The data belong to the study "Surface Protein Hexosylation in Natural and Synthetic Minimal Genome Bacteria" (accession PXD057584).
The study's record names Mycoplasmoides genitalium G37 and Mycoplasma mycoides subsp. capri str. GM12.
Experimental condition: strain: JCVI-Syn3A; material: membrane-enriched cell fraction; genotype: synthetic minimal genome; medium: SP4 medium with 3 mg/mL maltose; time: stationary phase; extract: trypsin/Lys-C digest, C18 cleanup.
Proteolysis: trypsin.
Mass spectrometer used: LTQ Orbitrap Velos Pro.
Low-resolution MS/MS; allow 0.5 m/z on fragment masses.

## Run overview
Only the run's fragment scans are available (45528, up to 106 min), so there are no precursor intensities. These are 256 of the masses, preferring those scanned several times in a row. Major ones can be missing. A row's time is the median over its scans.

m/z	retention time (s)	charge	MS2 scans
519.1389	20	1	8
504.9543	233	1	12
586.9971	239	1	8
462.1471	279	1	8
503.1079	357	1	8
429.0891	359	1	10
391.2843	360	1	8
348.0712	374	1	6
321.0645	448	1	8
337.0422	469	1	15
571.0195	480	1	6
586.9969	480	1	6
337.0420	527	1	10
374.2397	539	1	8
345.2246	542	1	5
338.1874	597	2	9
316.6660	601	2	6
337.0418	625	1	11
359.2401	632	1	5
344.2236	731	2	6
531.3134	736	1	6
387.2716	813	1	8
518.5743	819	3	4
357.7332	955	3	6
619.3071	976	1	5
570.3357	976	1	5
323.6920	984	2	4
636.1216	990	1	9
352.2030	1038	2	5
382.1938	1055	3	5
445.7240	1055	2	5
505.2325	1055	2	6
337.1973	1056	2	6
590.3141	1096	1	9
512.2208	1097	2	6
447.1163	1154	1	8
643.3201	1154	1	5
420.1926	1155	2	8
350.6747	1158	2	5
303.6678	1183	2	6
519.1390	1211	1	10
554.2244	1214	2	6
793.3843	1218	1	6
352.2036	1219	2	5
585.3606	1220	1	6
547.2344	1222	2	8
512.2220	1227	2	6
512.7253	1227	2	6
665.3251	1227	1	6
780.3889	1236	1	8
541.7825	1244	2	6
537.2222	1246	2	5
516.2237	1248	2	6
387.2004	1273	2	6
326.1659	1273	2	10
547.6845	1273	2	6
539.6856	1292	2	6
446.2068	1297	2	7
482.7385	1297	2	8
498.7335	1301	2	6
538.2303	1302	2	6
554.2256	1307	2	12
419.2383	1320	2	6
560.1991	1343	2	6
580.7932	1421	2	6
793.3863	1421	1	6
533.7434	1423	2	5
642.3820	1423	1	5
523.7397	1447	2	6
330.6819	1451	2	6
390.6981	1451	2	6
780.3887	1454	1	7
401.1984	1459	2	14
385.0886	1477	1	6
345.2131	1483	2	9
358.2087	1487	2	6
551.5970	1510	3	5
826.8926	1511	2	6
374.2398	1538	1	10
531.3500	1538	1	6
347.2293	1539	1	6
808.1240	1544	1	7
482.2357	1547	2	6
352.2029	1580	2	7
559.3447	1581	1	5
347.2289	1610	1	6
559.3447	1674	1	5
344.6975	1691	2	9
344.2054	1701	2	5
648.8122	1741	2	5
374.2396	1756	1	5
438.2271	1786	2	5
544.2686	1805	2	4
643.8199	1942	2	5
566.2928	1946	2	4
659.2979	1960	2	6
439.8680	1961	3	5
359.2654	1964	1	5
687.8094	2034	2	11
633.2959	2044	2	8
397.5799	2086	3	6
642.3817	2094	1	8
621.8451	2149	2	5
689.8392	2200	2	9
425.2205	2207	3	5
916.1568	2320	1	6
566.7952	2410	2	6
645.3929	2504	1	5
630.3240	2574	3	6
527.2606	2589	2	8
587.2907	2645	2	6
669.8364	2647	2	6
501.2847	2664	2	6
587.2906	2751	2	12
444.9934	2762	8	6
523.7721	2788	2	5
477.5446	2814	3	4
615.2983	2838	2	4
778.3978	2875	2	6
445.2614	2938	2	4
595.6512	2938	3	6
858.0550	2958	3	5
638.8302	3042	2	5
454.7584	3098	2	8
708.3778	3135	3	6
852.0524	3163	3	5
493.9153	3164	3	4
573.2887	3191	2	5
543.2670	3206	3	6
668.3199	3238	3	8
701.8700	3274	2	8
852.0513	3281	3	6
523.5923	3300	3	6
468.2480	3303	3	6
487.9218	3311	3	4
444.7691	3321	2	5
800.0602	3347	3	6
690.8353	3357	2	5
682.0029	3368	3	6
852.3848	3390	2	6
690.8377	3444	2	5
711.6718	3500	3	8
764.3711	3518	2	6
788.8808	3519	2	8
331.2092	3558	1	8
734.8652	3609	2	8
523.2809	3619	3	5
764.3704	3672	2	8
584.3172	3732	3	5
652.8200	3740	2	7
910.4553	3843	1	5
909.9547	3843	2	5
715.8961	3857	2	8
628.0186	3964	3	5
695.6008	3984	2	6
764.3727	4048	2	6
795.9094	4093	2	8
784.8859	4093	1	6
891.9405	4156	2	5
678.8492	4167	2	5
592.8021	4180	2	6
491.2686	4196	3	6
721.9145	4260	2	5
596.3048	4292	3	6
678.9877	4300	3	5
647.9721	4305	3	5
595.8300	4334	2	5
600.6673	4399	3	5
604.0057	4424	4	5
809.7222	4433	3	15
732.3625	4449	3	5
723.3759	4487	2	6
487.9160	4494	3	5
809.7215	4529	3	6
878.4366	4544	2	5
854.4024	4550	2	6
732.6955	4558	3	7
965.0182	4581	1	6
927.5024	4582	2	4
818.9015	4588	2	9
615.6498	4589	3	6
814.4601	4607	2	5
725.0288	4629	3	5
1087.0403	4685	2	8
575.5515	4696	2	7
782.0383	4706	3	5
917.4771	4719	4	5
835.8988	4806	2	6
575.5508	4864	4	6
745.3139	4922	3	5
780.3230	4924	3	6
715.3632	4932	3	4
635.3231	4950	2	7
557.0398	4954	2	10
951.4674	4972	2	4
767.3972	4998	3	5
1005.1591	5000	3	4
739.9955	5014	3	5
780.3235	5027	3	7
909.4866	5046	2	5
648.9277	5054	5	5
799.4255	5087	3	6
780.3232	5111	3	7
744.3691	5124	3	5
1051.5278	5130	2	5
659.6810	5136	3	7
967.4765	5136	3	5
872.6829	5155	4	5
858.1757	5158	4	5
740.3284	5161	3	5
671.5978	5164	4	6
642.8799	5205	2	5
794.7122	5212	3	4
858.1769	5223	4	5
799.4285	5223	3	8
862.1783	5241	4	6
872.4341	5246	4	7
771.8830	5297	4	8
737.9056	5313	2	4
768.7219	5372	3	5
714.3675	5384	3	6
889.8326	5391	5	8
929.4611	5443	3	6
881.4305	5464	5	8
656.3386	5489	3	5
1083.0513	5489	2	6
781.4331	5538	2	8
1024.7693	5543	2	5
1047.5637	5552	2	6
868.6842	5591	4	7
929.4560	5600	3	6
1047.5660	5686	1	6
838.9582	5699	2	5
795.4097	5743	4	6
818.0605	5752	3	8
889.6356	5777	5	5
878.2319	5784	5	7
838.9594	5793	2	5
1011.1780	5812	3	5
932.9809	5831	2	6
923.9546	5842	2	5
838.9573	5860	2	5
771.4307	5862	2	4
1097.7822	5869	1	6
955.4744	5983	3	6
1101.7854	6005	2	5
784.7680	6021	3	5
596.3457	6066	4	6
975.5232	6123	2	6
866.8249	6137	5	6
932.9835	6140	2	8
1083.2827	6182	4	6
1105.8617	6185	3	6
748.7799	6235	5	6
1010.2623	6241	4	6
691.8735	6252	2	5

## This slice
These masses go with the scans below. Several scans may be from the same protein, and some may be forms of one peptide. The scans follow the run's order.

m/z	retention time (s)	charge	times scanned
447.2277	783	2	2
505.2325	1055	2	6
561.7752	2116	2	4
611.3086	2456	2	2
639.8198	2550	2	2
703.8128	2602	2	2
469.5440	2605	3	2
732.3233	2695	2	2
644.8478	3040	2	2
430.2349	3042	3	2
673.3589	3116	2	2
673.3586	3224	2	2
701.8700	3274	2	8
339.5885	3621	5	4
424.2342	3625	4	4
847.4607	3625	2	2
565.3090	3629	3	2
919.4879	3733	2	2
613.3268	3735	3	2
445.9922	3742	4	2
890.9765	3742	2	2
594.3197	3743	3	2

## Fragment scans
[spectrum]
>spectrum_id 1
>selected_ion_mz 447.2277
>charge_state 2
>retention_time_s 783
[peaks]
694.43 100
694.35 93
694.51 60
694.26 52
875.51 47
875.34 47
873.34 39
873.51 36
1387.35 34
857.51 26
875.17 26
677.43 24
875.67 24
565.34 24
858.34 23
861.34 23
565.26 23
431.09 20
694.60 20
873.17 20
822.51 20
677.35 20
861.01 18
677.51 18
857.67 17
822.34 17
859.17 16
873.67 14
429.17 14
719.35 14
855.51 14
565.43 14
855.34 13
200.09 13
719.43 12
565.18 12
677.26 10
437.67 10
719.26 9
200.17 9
Peak assignments:
mz,ion
200.09,b2
565.34,y4
677.43,y5-NH3
694.43,y5
719.35,b6
822.51,y6
Matches:
1. AKEQFDR (90%)
Protein: Elongation factor Tu (tuf, Q6MU81, Mycoplasma mycoides)

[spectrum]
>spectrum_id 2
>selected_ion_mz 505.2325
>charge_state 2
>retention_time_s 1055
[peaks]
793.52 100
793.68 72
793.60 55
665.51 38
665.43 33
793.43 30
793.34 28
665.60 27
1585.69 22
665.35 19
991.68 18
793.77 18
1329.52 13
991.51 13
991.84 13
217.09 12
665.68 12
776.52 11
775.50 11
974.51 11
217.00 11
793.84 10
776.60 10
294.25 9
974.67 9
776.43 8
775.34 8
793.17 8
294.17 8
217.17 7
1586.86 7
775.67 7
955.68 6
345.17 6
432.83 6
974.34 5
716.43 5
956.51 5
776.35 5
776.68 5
Peak assignments:
mz,ion
217.09,b2
294.25,y2
345.17,b3
665.51,y6
716.43,b7
775.50,y7-H2O
776.52,y7-NH3
793.52,y7
Matches:
1. SEQGNAEFK (65%)
Protein: Elongation factor Tu (tuf, Q6MU81, Mycoplasma mycoides), if the peptide is right

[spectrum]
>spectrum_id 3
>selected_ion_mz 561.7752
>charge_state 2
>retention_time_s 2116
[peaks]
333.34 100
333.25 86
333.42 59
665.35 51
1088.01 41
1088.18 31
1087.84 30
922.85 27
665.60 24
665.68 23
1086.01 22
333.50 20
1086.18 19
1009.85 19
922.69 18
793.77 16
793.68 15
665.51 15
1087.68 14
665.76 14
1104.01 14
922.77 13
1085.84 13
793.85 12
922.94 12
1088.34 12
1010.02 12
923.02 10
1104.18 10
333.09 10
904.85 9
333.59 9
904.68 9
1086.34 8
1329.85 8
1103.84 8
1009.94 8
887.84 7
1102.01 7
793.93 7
Peak assignments:
mz,ion
333.34,y6++
665.35,y6
793.77,y7
904.68,y8-H2O
922.85,y8
1009.85,y9
Matches:
1. LSEQGNAEFK (65%)
Protein: Elongation factor Tu (tuf, Q6MU81, Mycoplasma mycoides), if the peptide is right

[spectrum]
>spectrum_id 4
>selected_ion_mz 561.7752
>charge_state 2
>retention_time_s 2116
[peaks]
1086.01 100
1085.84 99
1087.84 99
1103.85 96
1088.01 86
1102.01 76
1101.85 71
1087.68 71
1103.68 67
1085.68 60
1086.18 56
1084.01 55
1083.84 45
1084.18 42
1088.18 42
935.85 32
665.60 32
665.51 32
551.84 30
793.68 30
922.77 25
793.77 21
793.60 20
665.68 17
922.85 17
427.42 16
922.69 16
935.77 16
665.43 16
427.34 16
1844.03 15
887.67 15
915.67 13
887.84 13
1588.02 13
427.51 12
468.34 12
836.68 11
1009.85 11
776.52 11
Peak assignments:
mz,ion
665.60,y6
776.52,y7-NH3
793.68,y7
922.77,y8
1009.85,y9
Matches:
1. LSEQGNAEFK (80%)
Protein: Elongation factor Tu (tuf, Q6MU81, Mycoplasma mycoides), if the peptide is right

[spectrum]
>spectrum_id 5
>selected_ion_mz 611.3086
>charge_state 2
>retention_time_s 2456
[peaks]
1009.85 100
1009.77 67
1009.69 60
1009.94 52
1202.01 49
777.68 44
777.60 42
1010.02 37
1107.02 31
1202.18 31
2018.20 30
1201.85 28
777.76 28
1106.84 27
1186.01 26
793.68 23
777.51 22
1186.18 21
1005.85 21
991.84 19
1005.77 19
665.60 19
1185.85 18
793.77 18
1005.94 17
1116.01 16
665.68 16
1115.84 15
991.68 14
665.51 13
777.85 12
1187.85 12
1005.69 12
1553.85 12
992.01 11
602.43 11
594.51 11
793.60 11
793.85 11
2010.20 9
Peak assignments:
mz,ion
602.43,precursor-H2O++
665.60,y6
793.68,y7
991.68,y9-H2O
1009.85,y9
Matches:
1. VLSEQGNAEFK (60%)
Protein: Elongation factor Tu (tuf, Q6MU81, Mycoplasma mycoides), if the peptide is right

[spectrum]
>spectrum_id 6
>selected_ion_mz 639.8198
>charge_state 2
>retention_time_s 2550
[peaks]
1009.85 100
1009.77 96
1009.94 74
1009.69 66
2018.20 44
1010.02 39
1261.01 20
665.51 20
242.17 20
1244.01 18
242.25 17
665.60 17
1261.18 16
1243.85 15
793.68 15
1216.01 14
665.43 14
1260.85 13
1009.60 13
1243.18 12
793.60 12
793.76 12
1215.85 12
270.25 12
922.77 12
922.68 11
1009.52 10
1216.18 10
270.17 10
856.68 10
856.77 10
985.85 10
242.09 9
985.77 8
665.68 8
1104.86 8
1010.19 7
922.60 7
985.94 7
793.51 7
Peak assignments:
mz,ion
242.25,a2
270.25,b2
665.51,y6
793.68,y7
856.68,b8
922.77,y8
985.85,b9
1009.85,y9
Matches:
1. [Carbamidomethyl]-VLSEQGNAEFK (40%)
Protein: Elongation factor Tu (tuf, Q6MU81, Mycoplasma mycoides), if the peptide is right

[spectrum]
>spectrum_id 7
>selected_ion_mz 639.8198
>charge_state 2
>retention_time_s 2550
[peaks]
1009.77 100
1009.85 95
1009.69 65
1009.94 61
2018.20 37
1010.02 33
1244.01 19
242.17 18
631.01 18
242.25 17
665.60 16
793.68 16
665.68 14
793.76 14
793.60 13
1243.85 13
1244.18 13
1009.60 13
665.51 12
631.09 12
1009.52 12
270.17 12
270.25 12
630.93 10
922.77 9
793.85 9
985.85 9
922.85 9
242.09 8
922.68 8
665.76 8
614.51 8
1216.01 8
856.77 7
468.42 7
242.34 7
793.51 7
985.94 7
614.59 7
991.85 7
Peak assignments:
mz,ion
242.25,a2
270.17,b2
468.42,b4-H2O
614.51,b5
631.01,precursor-H2O++
665.60,y6
793.68,y7
856.77,b8
922.77,y8
985.85,b9
991.85,y9-H2O
1009.77,y9
Matches:
1. [Carbamidomethyl]-VLSEQGNAEFK (35%)
Protein: Elongation factor Tu (tuf, Q6MU81, Mycoplasma mycoides), if the peptide is right

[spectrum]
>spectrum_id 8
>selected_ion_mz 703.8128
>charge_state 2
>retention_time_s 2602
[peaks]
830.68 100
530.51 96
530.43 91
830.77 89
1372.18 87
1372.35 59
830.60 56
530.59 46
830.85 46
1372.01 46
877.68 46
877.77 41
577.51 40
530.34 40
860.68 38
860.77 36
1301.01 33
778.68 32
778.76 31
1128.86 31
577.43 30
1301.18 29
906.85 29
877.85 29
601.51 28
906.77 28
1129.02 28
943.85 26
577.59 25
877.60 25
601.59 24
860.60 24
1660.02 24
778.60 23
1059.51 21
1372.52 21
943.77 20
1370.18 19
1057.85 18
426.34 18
Peak assignments:
mz,ion
530.51,y4
577.51,b5
601.51,y5
778.60,a7
830.68,y7
860.60,b8-NH3
877.68,b8
943.85,y8
1057.85,y9
1128.86,y10
Matches:
1. DYANIDNAPEER (90%)
Protein: Elongation factor Tu (tuf, Q6MU81, Mycoplasma mycoides)

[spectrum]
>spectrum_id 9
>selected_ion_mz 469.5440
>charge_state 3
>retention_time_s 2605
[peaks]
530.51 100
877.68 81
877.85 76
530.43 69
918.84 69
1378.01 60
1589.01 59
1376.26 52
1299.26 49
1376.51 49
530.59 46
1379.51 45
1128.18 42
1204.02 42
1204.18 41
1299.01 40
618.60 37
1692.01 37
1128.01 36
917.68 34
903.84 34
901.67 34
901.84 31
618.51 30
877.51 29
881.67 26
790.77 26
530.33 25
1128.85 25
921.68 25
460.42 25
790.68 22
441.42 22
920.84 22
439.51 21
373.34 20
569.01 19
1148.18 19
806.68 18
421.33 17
Peak assignments:
mz,ion
439.51,b8++
530.51,y4
806.68,b7
877.68,b8
Matches:
1. DYANIDNAPEER (90%)
Protein: Elongation factor Tu (tuf, Q6MU81, Mycoplasma mycoides)

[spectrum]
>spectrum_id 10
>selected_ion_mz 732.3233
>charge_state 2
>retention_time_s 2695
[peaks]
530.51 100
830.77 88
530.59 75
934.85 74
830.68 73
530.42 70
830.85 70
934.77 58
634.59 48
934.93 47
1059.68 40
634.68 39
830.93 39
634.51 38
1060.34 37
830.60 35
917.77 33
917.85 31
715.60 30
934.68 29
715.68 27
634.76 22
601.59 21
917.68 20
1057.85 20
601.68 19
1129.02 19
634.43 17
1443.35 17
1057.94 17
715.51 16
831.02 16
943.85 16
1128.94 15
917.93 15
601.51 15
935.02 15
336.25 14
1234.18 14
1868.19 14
Peak assignments:
mz,ion
336.25,b2
530.51,y4
601.59,y5
634.59,b5
715.60,y6
830.77,y7
917.68,b8-NH3
934.85,b8
943.85,y8
1057.85,y9
1129.02,y10
Matches:
1. [Carbamidomethyl]-DYANIDNAPEER (25%)
2. D[Carbamidomethyl]YANIDNAPEER (10%)
The site of the modification is ambiguous.
Protein: Elongation factor Tu (tuf, Q6MU81, Mycoplasma mycoides), if the peptide is right

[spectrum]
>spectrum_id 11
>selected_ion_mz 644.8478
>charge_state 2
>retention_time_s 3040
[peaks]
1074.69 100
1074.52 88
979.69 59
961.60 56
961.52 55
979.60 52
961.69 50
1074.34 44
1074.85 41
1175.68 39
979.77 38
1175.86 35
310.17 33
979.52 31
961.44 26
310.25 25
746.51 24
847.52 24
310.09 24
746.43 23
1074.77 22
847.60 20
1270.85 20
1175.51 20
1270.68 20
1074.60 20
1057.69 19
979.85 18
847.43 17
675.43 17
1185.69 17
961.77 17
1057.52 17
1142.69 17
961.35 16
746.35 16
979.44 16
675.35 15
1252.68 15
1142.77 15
Peak assignments:
mz,ion
310.17,y2
675.43,y5
746.51,y6
847.52,y7
961.60,y8
979.69,b9
1057.69,y9-NH3
1074.69,y9
1142.69,b10
1175.68,y10
Matches:
1. ITINTAHVEYK (99%)
Protein: Elongation factor Tu (tuf, Q6MU81, Mycoplasma mycoides)

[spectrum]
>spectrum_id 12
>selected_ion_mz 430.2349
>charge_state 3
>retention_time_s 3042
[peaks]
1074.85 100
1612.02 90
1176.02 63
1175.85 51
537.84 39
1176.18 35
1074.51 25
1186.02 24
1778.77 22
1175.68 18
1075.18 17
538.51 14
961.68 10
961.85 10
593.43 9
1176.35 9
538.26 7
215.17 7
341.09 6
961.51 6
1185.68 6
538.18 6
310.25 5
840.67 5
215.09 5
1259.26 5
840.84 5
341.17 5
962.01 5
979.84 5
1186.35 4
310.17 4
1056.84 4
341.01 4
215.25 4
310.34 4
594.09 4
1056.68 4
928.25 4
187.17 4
The same neutral mass as scan 11, at another charge and at about the same time. Recurring here: that scan's y2, y8, y9 and y10.
Peak assignments:
mz,ion
187.17,a2
215.17,b2
310.17,y2
537.84,y9++
538.26,y4
961.68,y8
1056.68,y9-H2O
1074.85,y9
1176.02,y10
Matches:
1. ITINTAHVEYK (80%)
Protein: Elongation factor Tu (tuf, Q6MU81, Mycoplasma mycoides), if the peptide is right

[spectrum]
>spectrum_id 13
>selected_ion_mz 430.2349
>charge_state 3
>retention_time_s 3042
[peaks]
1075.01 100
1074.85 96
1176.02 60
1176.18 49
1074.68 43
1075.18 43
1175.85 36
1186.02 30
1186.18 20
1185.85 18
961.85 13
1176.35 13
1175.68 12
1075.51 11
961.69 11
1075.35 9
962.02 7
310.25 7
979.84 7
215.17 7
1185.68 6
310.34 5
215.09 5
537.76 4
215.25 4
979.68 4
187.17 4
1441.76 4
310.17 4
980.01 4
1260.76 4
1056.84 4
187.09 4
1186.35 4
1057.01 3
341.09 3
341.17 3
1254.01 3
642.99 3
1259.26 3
Peak assignments: none made
Matches: no confident match

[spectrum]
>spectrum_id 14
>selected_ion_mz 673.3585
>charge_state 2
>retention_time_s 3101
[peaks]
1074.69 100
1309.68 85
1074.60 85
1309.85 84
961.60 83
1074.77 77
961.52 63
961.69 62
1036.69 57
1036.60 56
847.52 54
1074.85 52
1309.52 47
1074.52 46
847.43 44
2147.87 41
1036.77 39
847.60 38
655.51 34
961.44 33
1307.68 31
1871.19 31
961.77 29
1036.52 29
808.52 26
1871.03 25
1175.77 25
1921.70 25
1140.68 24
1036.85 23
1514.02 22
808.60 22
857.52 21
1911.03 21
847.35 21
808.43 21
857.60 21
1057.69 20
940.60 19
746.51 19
Against scan 11, this peptide measures about 57.02 Da heavier. Recurring here: scan 11's y6, y7, y8, y9 and y10. Shifted by that mass: that scan's b9 to 1036.69 (b10 here).
Peak assignments:
mz,ion
746.51,y6
808.52,b8
847.52,y7
961.60,y8
1036.69,b10
1057.69,y9-NH3
1074.69,y9
1175.77,y10
Matches:
1. GITINTAHVEYK (90%)
Protein: Elongation factor Tu (tuf, Q6MU81, Mycoplasma mycoides)

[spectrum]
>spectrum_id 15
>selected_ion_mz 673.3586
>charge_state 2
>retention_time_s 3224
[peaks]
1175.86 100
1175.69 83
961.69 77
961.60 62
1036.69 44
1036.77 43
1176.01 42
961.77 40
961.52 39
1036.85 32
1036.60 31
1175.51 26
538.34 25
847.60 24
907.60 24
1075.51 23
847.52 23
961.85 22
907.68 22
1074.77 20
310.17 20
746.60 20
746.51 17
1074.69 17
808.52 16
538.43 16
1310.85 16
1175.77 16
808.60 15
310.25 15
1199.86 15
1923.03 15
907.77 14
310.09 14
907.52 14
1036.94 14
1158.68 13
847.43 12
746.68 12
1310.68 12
The same precursor as scan 14, but 2 min later. The peaks in common include that scan's b8, b10, y6, y7, y8, y9 and y10.
Peak assignments:
mz,ion
310.17,y2
538.34,y4
746.60,y6
808.52,b8
847.60,y7
907.60,b9
961.69,y8
1036.69,b10
1074.77,y9
1158.68,y10-NH3
1175.86,y10
1199.86,b11
Matches:
1. GITINTAHVEYK (99%)
Protein: Elongation factor Tu (tuf, Q6MU81, Mycoplasma mycoides)

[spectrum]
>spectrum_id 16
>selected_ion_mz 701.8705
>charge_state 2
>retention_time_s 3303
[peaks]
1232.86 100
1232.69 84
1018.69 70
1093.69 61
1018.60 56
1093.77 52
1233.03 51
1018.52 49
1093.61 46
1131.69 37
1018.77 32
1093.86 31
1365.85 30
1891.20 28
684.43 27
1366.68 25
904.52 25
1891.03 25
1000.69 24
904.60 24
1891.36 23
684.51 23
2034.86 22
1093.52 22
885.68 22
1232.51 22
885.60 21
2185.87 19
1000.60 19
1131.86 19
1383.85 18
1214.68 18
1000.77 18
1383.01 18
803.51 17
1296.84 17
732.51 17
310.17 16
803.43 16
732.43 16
Compared with scan 15, the neutral mass is about 57.02 Da heavier. Recurring here: that scan's y2. Shifted by that mass: that scan's b10 to 1093.69, y6 to 803.51, y7 to 904.52, y8 to 1018.69, y9 to 1131.69.
Peak assignments:
mz,ion
310.17,y2
732.51,y5
803.51,y6
904.52,y7
1000.69,y8-H2O
1018.69,y8
1093.69,b10
1131.69,y9
1214.68,y10-H2O
1232.86,y10
Matches:
1. GITINTAH[Carbamidomethyl]VEYK (55%)
2. GITINTAHVE[Carbamidomethyl]YK (20%)
The site of the modification is ambiguous.
Protein: Elongation factor Tu (tuf, Q6MU81, Mycoplasma mycoides), if the peptide is right

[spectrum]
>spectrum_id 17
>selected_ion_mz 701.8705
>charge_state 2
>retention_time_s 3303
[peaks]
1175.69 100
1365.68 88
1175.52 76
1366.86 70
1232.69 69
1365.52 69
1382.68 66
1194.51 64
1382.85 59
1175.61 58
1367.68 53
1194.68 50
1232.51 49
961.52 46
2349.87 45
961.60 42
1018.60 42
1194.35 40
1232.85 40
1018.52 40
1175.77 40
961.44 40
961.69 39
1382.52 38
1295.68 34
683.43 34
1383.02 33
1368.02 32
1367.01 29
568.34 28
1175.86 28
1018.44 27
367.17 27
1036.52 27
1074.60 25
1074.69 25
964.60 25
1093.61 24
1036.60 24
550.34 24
Peak assignments:
mz,ion
961.52,y8
964.60,b9
1074.60,y9
1093.61,b10
1175.69,y10
Matches:
1. [Carbamidomethyl]-GITINTAHVEYK (25%)
Protein: Elongation factor Tu (tuf, Q6MU81, Mycoplasma mycoides), if the peptide is right

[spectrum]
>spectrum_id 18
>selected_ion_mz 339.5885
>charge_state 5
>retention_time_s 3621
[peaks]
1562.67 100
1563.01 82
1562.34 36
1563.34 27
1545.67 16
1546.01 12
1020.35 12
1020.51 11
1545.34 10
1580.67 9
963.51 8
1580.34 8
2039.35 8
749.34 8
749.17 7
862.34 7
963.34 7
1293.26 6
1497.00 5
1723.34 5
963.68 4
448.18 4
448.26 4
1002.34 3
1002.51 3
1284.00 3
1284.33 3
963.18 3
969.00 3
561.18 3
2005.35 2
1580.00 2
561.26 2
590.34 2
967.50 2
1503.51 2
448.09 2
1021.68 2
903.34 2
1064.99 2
Peak assignments:
mz,ion
561.18,b5
749.34,y7
862.34,y8
963.51,y9
1002.51,b10
1020.35,y10
1562.67,y15-H2O
1580.67,y15
Matches:
1. LPHVNIGTIGHVDHGK (90%)
Protein: Elongation factor Tu (tuf, Q6MU81, Mycoplasma mycoides)

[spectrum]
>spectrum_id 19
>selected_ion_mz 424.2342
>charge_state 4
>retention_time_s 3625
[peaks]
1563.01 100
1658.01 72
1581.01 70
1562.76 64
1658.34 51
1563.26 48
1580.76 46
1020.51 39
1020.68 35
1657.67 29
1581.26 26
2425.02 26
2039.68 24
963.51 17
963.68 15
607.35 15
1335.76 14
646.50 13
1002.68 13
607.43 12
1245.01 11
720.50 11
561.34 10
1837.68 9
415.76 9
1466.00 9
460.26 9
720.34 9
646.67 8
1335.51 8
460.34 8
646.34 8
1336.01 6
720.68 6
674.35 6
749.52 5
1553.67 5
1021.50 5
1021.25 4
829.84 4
Peak assignments:
mz,ion
561.34,b5
646.50,a6
749.52,y7
963.51,y9
1002.68,b10
1020.51,y10
1335.76,b13-H2O
1466.00,y14-H2O
1581.01,y15
Matches:
1. LPHVNIGTIGHVDHGK (50%)
Protein: Elongation factor Tu (tuf, Q6MU81, Mycoplasma mycoides), if the peptide is right

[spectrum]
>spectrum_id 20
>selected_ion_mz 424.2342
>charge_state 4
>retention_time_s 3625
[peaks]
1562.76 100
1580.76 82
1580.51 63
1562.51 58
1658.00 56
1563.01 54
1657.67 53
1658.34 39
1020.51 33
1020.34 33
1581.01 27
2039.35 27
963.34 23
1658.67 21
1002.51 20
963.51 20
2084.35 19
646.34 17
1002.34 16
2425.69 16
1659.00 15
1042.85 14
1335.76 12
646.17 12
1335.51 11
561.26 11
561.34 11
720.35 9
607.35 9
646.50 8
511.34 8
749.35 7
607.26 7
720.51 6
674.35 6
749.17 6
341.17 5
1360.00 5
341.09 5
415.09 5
Same neutral mass as scan 18, in a different charge state and at about the same time. Recurring here: that scan's b5, b10, y7, y9, y10 and y15.
Peak assignments:
mz,ion
341.17,y3
561.26,b5
646.34,a6
749.35,y7
963.34,y9
1002.51,b10
1020.51,y10
1335.76,b13-H2O
1580.76,y15
Matches:
1. LPHVNIGTIGHVDHGK (75%)
Protein: Elongation factor Tu (tuf, Q6MU81, Mycoplasma mycoides), if the peptide is right

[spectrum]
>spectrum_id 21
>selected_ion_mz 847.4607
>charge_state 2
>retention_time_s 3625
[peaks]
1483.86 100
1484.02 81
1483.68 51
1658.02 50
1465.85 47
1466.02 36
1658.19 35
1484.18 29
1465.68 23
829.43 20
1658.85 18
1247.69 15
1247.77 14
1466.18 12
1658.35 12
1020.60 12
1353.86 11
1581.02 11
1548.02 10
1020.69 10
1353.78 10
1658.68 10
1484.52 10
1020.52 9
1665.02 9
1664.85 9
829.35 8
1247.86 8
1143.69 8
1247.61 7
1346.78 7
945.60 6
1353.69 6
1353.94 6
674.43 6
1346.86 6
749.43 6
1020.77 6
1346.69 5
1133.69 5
Same neutral mass as scan 18, in a different charge state and at about the same time. Recurring here: that scan's y7, y10 and y15.
Peak assignments:
mz,ion
749.43,y7
1020.60,y10
1133.69,y11
1247.69,y12
1346.78,y13
1353.86,b13
1483.86,y14
1548.02,b15
1581.02,y15
Matches:
1. LPHVNIGTIGHVDHGK (99%)
Protein: Elongation factor Tu (tuf, Q6MU81, Mycoplasma mycoides)

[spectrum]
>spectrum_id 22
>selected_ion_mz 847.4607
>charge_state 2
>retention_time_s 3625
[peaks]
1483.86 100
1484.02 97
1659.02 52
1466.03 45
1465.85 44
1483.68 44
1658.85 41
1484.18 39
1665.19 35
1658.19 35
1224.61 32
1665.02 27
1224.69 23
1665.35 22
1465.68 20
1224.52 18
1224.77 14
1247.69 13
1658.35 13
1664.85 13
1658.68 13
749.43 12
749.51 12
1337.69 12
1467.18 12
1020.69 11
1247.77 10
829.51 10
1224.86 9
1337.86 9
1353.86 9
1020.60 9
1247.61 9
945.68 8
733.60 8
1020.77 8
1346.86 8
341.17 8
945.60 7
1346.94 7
The same precursor as scan 21 and at about the same time. The peaks in common include that scan's b13, y7, y10, y12, y13 and y14.
Peak assignments:
mz,ion
341.17,y3
733.60,y14-H2O++
749.43,y7
945.68,b9
1020.69,y10
1247.69,y12
1346.86,y13
1353.86,b13
1483.86,y14
Matches:
1. LPHVNIGTIGHVDHGK (65%)
Protein: Elongation factor Tu (tuf, Q6MU81, Mycoplasma mycoides), if the peptide is right

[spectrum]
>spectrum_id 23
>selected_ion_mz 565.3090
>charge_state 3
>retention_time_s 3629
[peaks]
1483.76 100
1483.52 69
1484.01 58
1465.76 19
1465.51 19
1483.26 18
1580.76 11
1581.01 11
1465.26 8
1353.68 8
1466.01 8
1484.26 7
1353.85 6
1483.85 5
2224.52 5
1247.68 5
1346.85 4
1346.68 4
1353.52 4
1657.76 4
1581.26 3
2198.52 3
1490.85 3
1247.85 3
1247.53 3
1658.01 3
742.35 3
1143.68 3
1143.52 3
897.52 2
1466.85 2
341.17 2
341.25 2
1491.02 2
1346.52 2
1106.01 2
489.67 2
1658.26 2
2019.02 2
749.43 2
Same neutral mass as scan 21, at another charge and at about the same time. Recurring here: scan 21's b13, y7, y12, y13, y14 and y15.
Peak assignments:
mz,ion
341.17,y3
742.35,y14++
749.43,y7
1247.68,y12
1346.85,y13
1353.68,b13
1465.76,y14-H2O
1483.76,y14
1490.85,b14
1580.76,y15
Matches:
1. LPHVNIGTIGHVDHGK (80%)
Protein: Elongation factor Tu (tuf, Q6MU81, Mycoplasma mycoides), if the peptide is right

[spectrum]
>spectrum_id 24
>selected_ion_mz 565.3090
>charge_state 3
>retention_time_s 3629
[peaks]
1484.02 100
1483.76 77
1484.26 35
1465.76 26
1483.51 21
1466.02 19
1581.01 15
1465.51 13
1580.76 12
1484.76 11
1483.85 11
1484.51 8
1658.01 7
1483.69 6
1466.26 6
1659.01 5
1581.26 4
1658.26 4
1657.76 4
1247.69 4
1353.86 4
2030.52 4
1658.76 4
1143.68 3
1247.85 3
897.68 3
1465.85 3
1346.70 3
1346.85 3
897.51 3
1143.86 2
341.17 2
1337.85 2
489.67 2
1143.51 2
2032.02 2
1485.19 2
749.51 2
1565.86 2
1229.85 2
Same neutral mass as scan 21, at another charge and at about the same time. The peaks in common include that scan's b13, y7, y12, y13, y14 and y15.
Peak assignments:
mz,ion
749.51,y7
1229.85,y12-H2O
1247.69,y12
1346.70,y13
1353.86,b13
1465.76,y14-H2O
1484.02,y14
1581.01,y15
Matches:
1. LPHVNIGTIGHVDHGK (60%)
Protein: Elongation factor Tu (tuf, Q6MU81, Mycoplasma mycoides), if the peptide is right

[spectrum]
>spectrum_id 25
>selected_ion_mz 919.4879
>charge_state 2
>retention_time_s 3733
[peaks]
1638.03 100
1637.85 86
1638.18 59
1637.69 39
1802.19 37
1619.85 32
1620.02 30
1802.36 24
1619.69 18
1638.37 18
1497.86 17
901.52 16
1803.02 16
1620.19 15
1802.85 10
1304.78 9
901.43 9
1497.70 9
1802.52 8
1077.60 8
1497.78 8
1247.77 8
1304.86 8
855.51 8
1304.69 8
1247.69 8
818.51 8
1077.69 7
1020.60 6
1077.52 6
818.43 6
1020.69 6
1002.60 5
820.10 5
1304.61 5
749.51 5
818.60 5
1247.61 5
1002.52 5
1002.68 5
Peak assignments:
mz,ion
749.51,y6
818.51,b8
901.43,b9-H2O or y8-H2O
1002.60,y9-H2O
1020.60,y9
1077.60,y10
1304.78,y12
1497.86,b14
1638.03,y15
Matches:
1. SLPHVNIGTIGH[Carbamidomethyl]VDHGK (25%)
2. SLPHVNIGTIGHVD[Carbamidomethyl]HGK (5%)
The site of the modification is ambiguous.
Protein: Elongation factor Tu (tuf, Q6MU81, Mycoplasma mycoides), if the peptide is right

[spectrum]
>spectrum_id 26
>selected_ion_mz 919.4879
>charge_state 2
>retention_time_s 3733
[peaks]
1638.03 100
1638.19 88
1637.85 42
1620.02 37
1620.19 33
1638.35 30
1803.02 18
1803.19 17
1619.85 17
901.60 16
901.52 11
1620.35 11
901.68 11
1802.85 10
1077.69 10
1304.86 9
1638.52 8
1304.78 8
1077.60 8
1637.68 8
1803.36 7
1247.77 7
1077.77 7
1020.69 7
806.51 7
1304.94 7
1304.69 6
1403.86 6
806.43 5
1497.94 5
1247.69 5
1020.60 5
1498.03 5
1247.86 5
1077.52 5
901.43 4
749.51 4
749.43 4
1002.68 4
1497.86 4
Peak assignments:
mz,ion
749.51,y6
806.51,y7
901.52,b9-H2O or y8-H2O
1002.68,y9-H2O
1020.69,y9
1077.69,y10
1304.86,y12
1403.86,y13
1497.94,b14
1619.85,y15-H2O
1638.03,y15
Matches:
1. SLPHVNIGTIGH[Carbamidomethyl]VDHGK (45%)
2. SLPHVNIGTIGHVDH[Carbamidomethyl]GK (15%)
3. SLPHVNIGTIGHVD[Carbamidomethyl]HGK (15%)
The site of the modification is ambiguous.
Protein: Elongation factor Tu (tuf, Q6MU81, Mycoplasma mycoides), if the peptide is right

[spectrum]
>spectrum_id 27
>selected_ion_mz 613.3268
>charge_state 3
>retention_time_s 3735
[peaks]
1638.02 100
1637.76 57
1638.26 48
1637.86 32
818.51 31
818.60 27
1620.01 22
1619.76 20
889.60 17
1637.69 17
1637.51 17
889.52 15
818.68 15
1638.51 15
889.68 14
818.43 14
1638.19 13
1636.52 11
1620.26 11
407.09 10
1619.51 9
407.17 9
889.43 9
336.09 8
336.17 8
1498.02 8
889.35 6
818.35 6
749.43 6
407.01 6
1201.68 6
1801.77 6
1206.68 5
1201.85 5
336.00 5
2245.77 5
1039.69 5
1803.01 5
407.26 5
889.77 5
Peak assignments: none made
Matches: unidentified

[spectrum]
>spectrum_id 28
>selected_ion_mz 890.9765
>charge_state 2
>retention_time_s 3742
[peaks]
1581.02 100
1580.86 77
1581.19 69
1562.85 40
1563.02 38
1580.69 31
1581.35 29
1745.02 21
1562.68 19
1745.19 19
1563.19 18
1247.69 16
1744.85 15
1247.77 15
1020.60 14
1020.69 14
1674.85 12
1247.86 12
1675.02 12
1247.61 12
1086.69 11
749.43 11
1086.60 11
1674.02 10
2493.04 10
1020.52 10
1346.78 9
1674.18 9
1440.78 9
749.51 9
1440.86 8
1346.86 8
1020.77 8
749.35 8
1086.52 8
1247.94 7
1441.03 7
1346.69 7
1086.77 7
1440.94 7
Relative to scan 21, the neutral mass is about 87.03 Da heavier. Shared peaks include that scan's y7, y10, y12, y13 and y15. Moved by the same mass: scan 21's b13 to 1440.78 (b14 here).
Peak assignments:
mz,ion
749.43,y7
1020.60,y10
1247.69,y12
1346.78,y13
1440.78,b14
1562.85,y15-H2O
1581.02,y15
Matches:
1. SLPHVNIGTIGHVDHGK (90%)
Protein: Elongation factor Tu (tuf, Q6MU81, Mycoplasma mycoides)

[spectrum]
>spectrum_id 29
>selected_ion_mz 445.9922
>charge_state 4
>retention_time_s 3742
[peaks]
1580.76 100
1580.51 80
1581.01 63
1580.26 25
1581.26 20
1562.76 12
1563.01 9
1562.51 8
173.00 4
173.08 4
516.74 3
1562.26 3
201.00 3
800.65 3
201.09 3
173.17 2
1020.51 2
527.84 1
Peak assignments:
mz,ion
173.00,a2
201.00,b2
516.74,b10++
1020.51,y10
1562.76,y15-H2O
1580.76,y15
Matches:
1. SLPHVNIGTIGHVDHGK (60%)
Protein: Elongation factor Tu (tuf, Q6MU81, Mycoplasma mycoides), if the peptide is right

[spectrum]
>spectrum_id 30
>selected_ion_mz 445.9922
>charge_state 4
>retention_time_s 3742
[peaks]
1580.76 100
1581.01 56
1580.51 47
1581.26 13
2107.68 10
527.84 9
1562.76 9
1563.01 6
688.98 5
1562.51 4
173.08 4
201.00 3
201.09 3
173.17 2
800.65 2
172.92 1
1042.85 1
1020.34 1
Peak assignments:
mz,ion
173.08,a2
201.00,b2
527.84,y15+++
1020.34,y10
1562.76,y15-H2O
1580.76,y15
Matches:
1. SLPHVNIGTIGHVDHGK (60%)
Protein: Elongation factor Tu (tuf, Q6MU81, Mycoplasma mycoides), if the peptide is right

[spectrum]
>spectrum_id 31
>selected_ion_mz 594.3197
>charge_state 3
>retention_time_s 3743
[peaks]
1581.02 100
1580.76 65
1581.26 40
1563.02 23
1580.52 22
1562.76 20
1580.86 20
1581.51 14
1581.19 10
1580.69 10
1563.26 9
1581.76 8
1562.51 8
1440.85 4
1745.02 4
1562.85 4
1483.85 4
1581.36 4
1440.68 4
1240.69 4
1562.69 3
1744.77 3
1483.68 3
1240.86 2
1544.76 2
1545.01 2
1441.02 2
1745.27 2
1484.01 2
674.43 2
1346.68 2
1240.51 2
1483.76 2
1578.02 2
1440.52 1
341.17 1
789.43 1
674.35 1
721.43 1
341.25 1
Same neutral mass as scan 28, at another charge and at about the same time. Recurring here: that scan's b14, y13 and y15.
Peak assignments:
mz,ion
341.17,y3
1346.68,y13
1440.85,b14
1483.85,y14
1562.76,y15-H2O
1581.02,y15
Matches:
1. SLPHVNIGTIGHVDHGK (90%)
Protein: Elongation factor Tu (tuf, Q6MU81, Mycoplasma mycoides)

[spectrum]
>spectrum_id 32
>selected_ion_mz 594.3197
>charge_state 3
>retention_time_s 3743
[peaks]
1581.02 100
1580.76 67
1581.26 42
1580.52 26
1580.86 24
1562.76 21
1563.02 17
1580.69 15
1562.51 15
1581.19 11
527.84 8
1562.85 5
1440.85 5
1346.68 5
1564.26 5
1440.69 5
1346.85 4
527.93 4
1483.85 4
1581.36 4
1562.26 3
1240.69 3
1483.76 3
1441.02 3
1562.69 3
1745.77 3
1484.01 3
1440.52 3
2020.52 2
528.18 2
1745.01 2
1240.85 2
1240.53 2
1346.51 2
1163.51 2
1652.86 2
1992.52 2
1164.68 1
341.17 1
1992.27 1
The same precursor as scan 31 and at about the same time. The peaks in common include scan 31's b14, y3, y13, y14 and y15.
Peak assignments:
mz,ion
341.17,y3
527.84,y15+++
1346.68,y13
1440.85,b14
1483.85,y14
1562.76,y15-H2O
1581.02,y15
Matches:
1. SLPHVNIGTIGHVDHGK (90%)
Protein: Elongation factor Tu (tuf, Q6MU81, Mycoplasma mycoides)

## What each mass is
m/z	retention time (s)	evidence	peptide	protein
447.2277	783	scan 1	AKEQFDR	tuf
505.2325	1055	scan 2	SEQGNAEFK (uncertain)	tuf, if the peptide is right
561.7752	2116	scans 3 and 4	LSEQGNAEFK (uncertain)	tuf, if the peptide is right
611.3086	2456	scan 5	VLSEQGNAEFK (uncertain)	tuf, if the peptide is right
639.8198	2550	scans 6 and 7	[Carbamidomethyl]-VLSEQGNAEFK (only a guess)	tuf, if the peptide is right
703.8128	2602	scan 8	DYANIDNAPEER	tuf
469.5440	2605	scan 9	DYANIDNAPEER	tuf
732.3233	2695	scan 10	[Carbamidomethyl]-DYANIDNAPEER (only a guess)	tuf, if the peptide is right
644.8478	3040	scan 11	ITINTAHVEYK	tuf
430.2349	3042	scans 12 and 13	ITINTAHVEYK (uncertain)	tuf, if the peptide is right
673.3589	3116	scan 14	GITINTAHVEYK	tuf
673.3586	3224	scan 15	GITINTAHVEYK	tuf
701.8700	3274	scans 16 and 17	GITINTAH[Carbamidomethyl]VEYK (uncertain)	tuf, if the peptide is right
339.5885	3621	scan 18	LPHVNIGTIGHVDHGK	tuf
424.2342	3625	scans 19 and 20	LPHVNIGTIGHVDHGK (uncertain)	tuf, if the peptide is right
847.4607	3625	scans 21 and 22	LPHVNIGTIGHVDHGK	tuf
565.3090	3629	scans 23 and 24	LPHVNIGTIGHVDHGK (uncertain)	tuf, if the peptide is right
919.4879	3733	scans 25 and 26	SLPHVNIGTIGH[Carbamidomethyl]VDHGK (only a guess)	tuf, if the peptide is right
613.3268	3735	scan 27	no label	-
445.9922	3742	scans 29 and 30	SLPHVNIGTIGHVDHGK (uncertain)	tuf, if the peptide is right
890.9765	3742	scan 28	SLPHVNIGTIGHVDHGK	tuf
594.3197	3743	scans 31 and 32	SLPHVNIGTIGHVDHGK	tuf

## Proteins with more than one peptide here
- Scans 1, 8, 9, 11, 14, 15, 18, 21, 28, 31 and 32: 6 peptides of Elongation factor Tu (tuf, Q6MU81, Mycoplasma mycoides). These scans cover residues 2-25, 46-57 and 60-71 of its 395 residues. Scans 2, 3, 4, 5, 6, 7, 10, 12, 16, 17, 19, 20, 22, 23, 24, 25, 26, 29 and 30 may belong here too.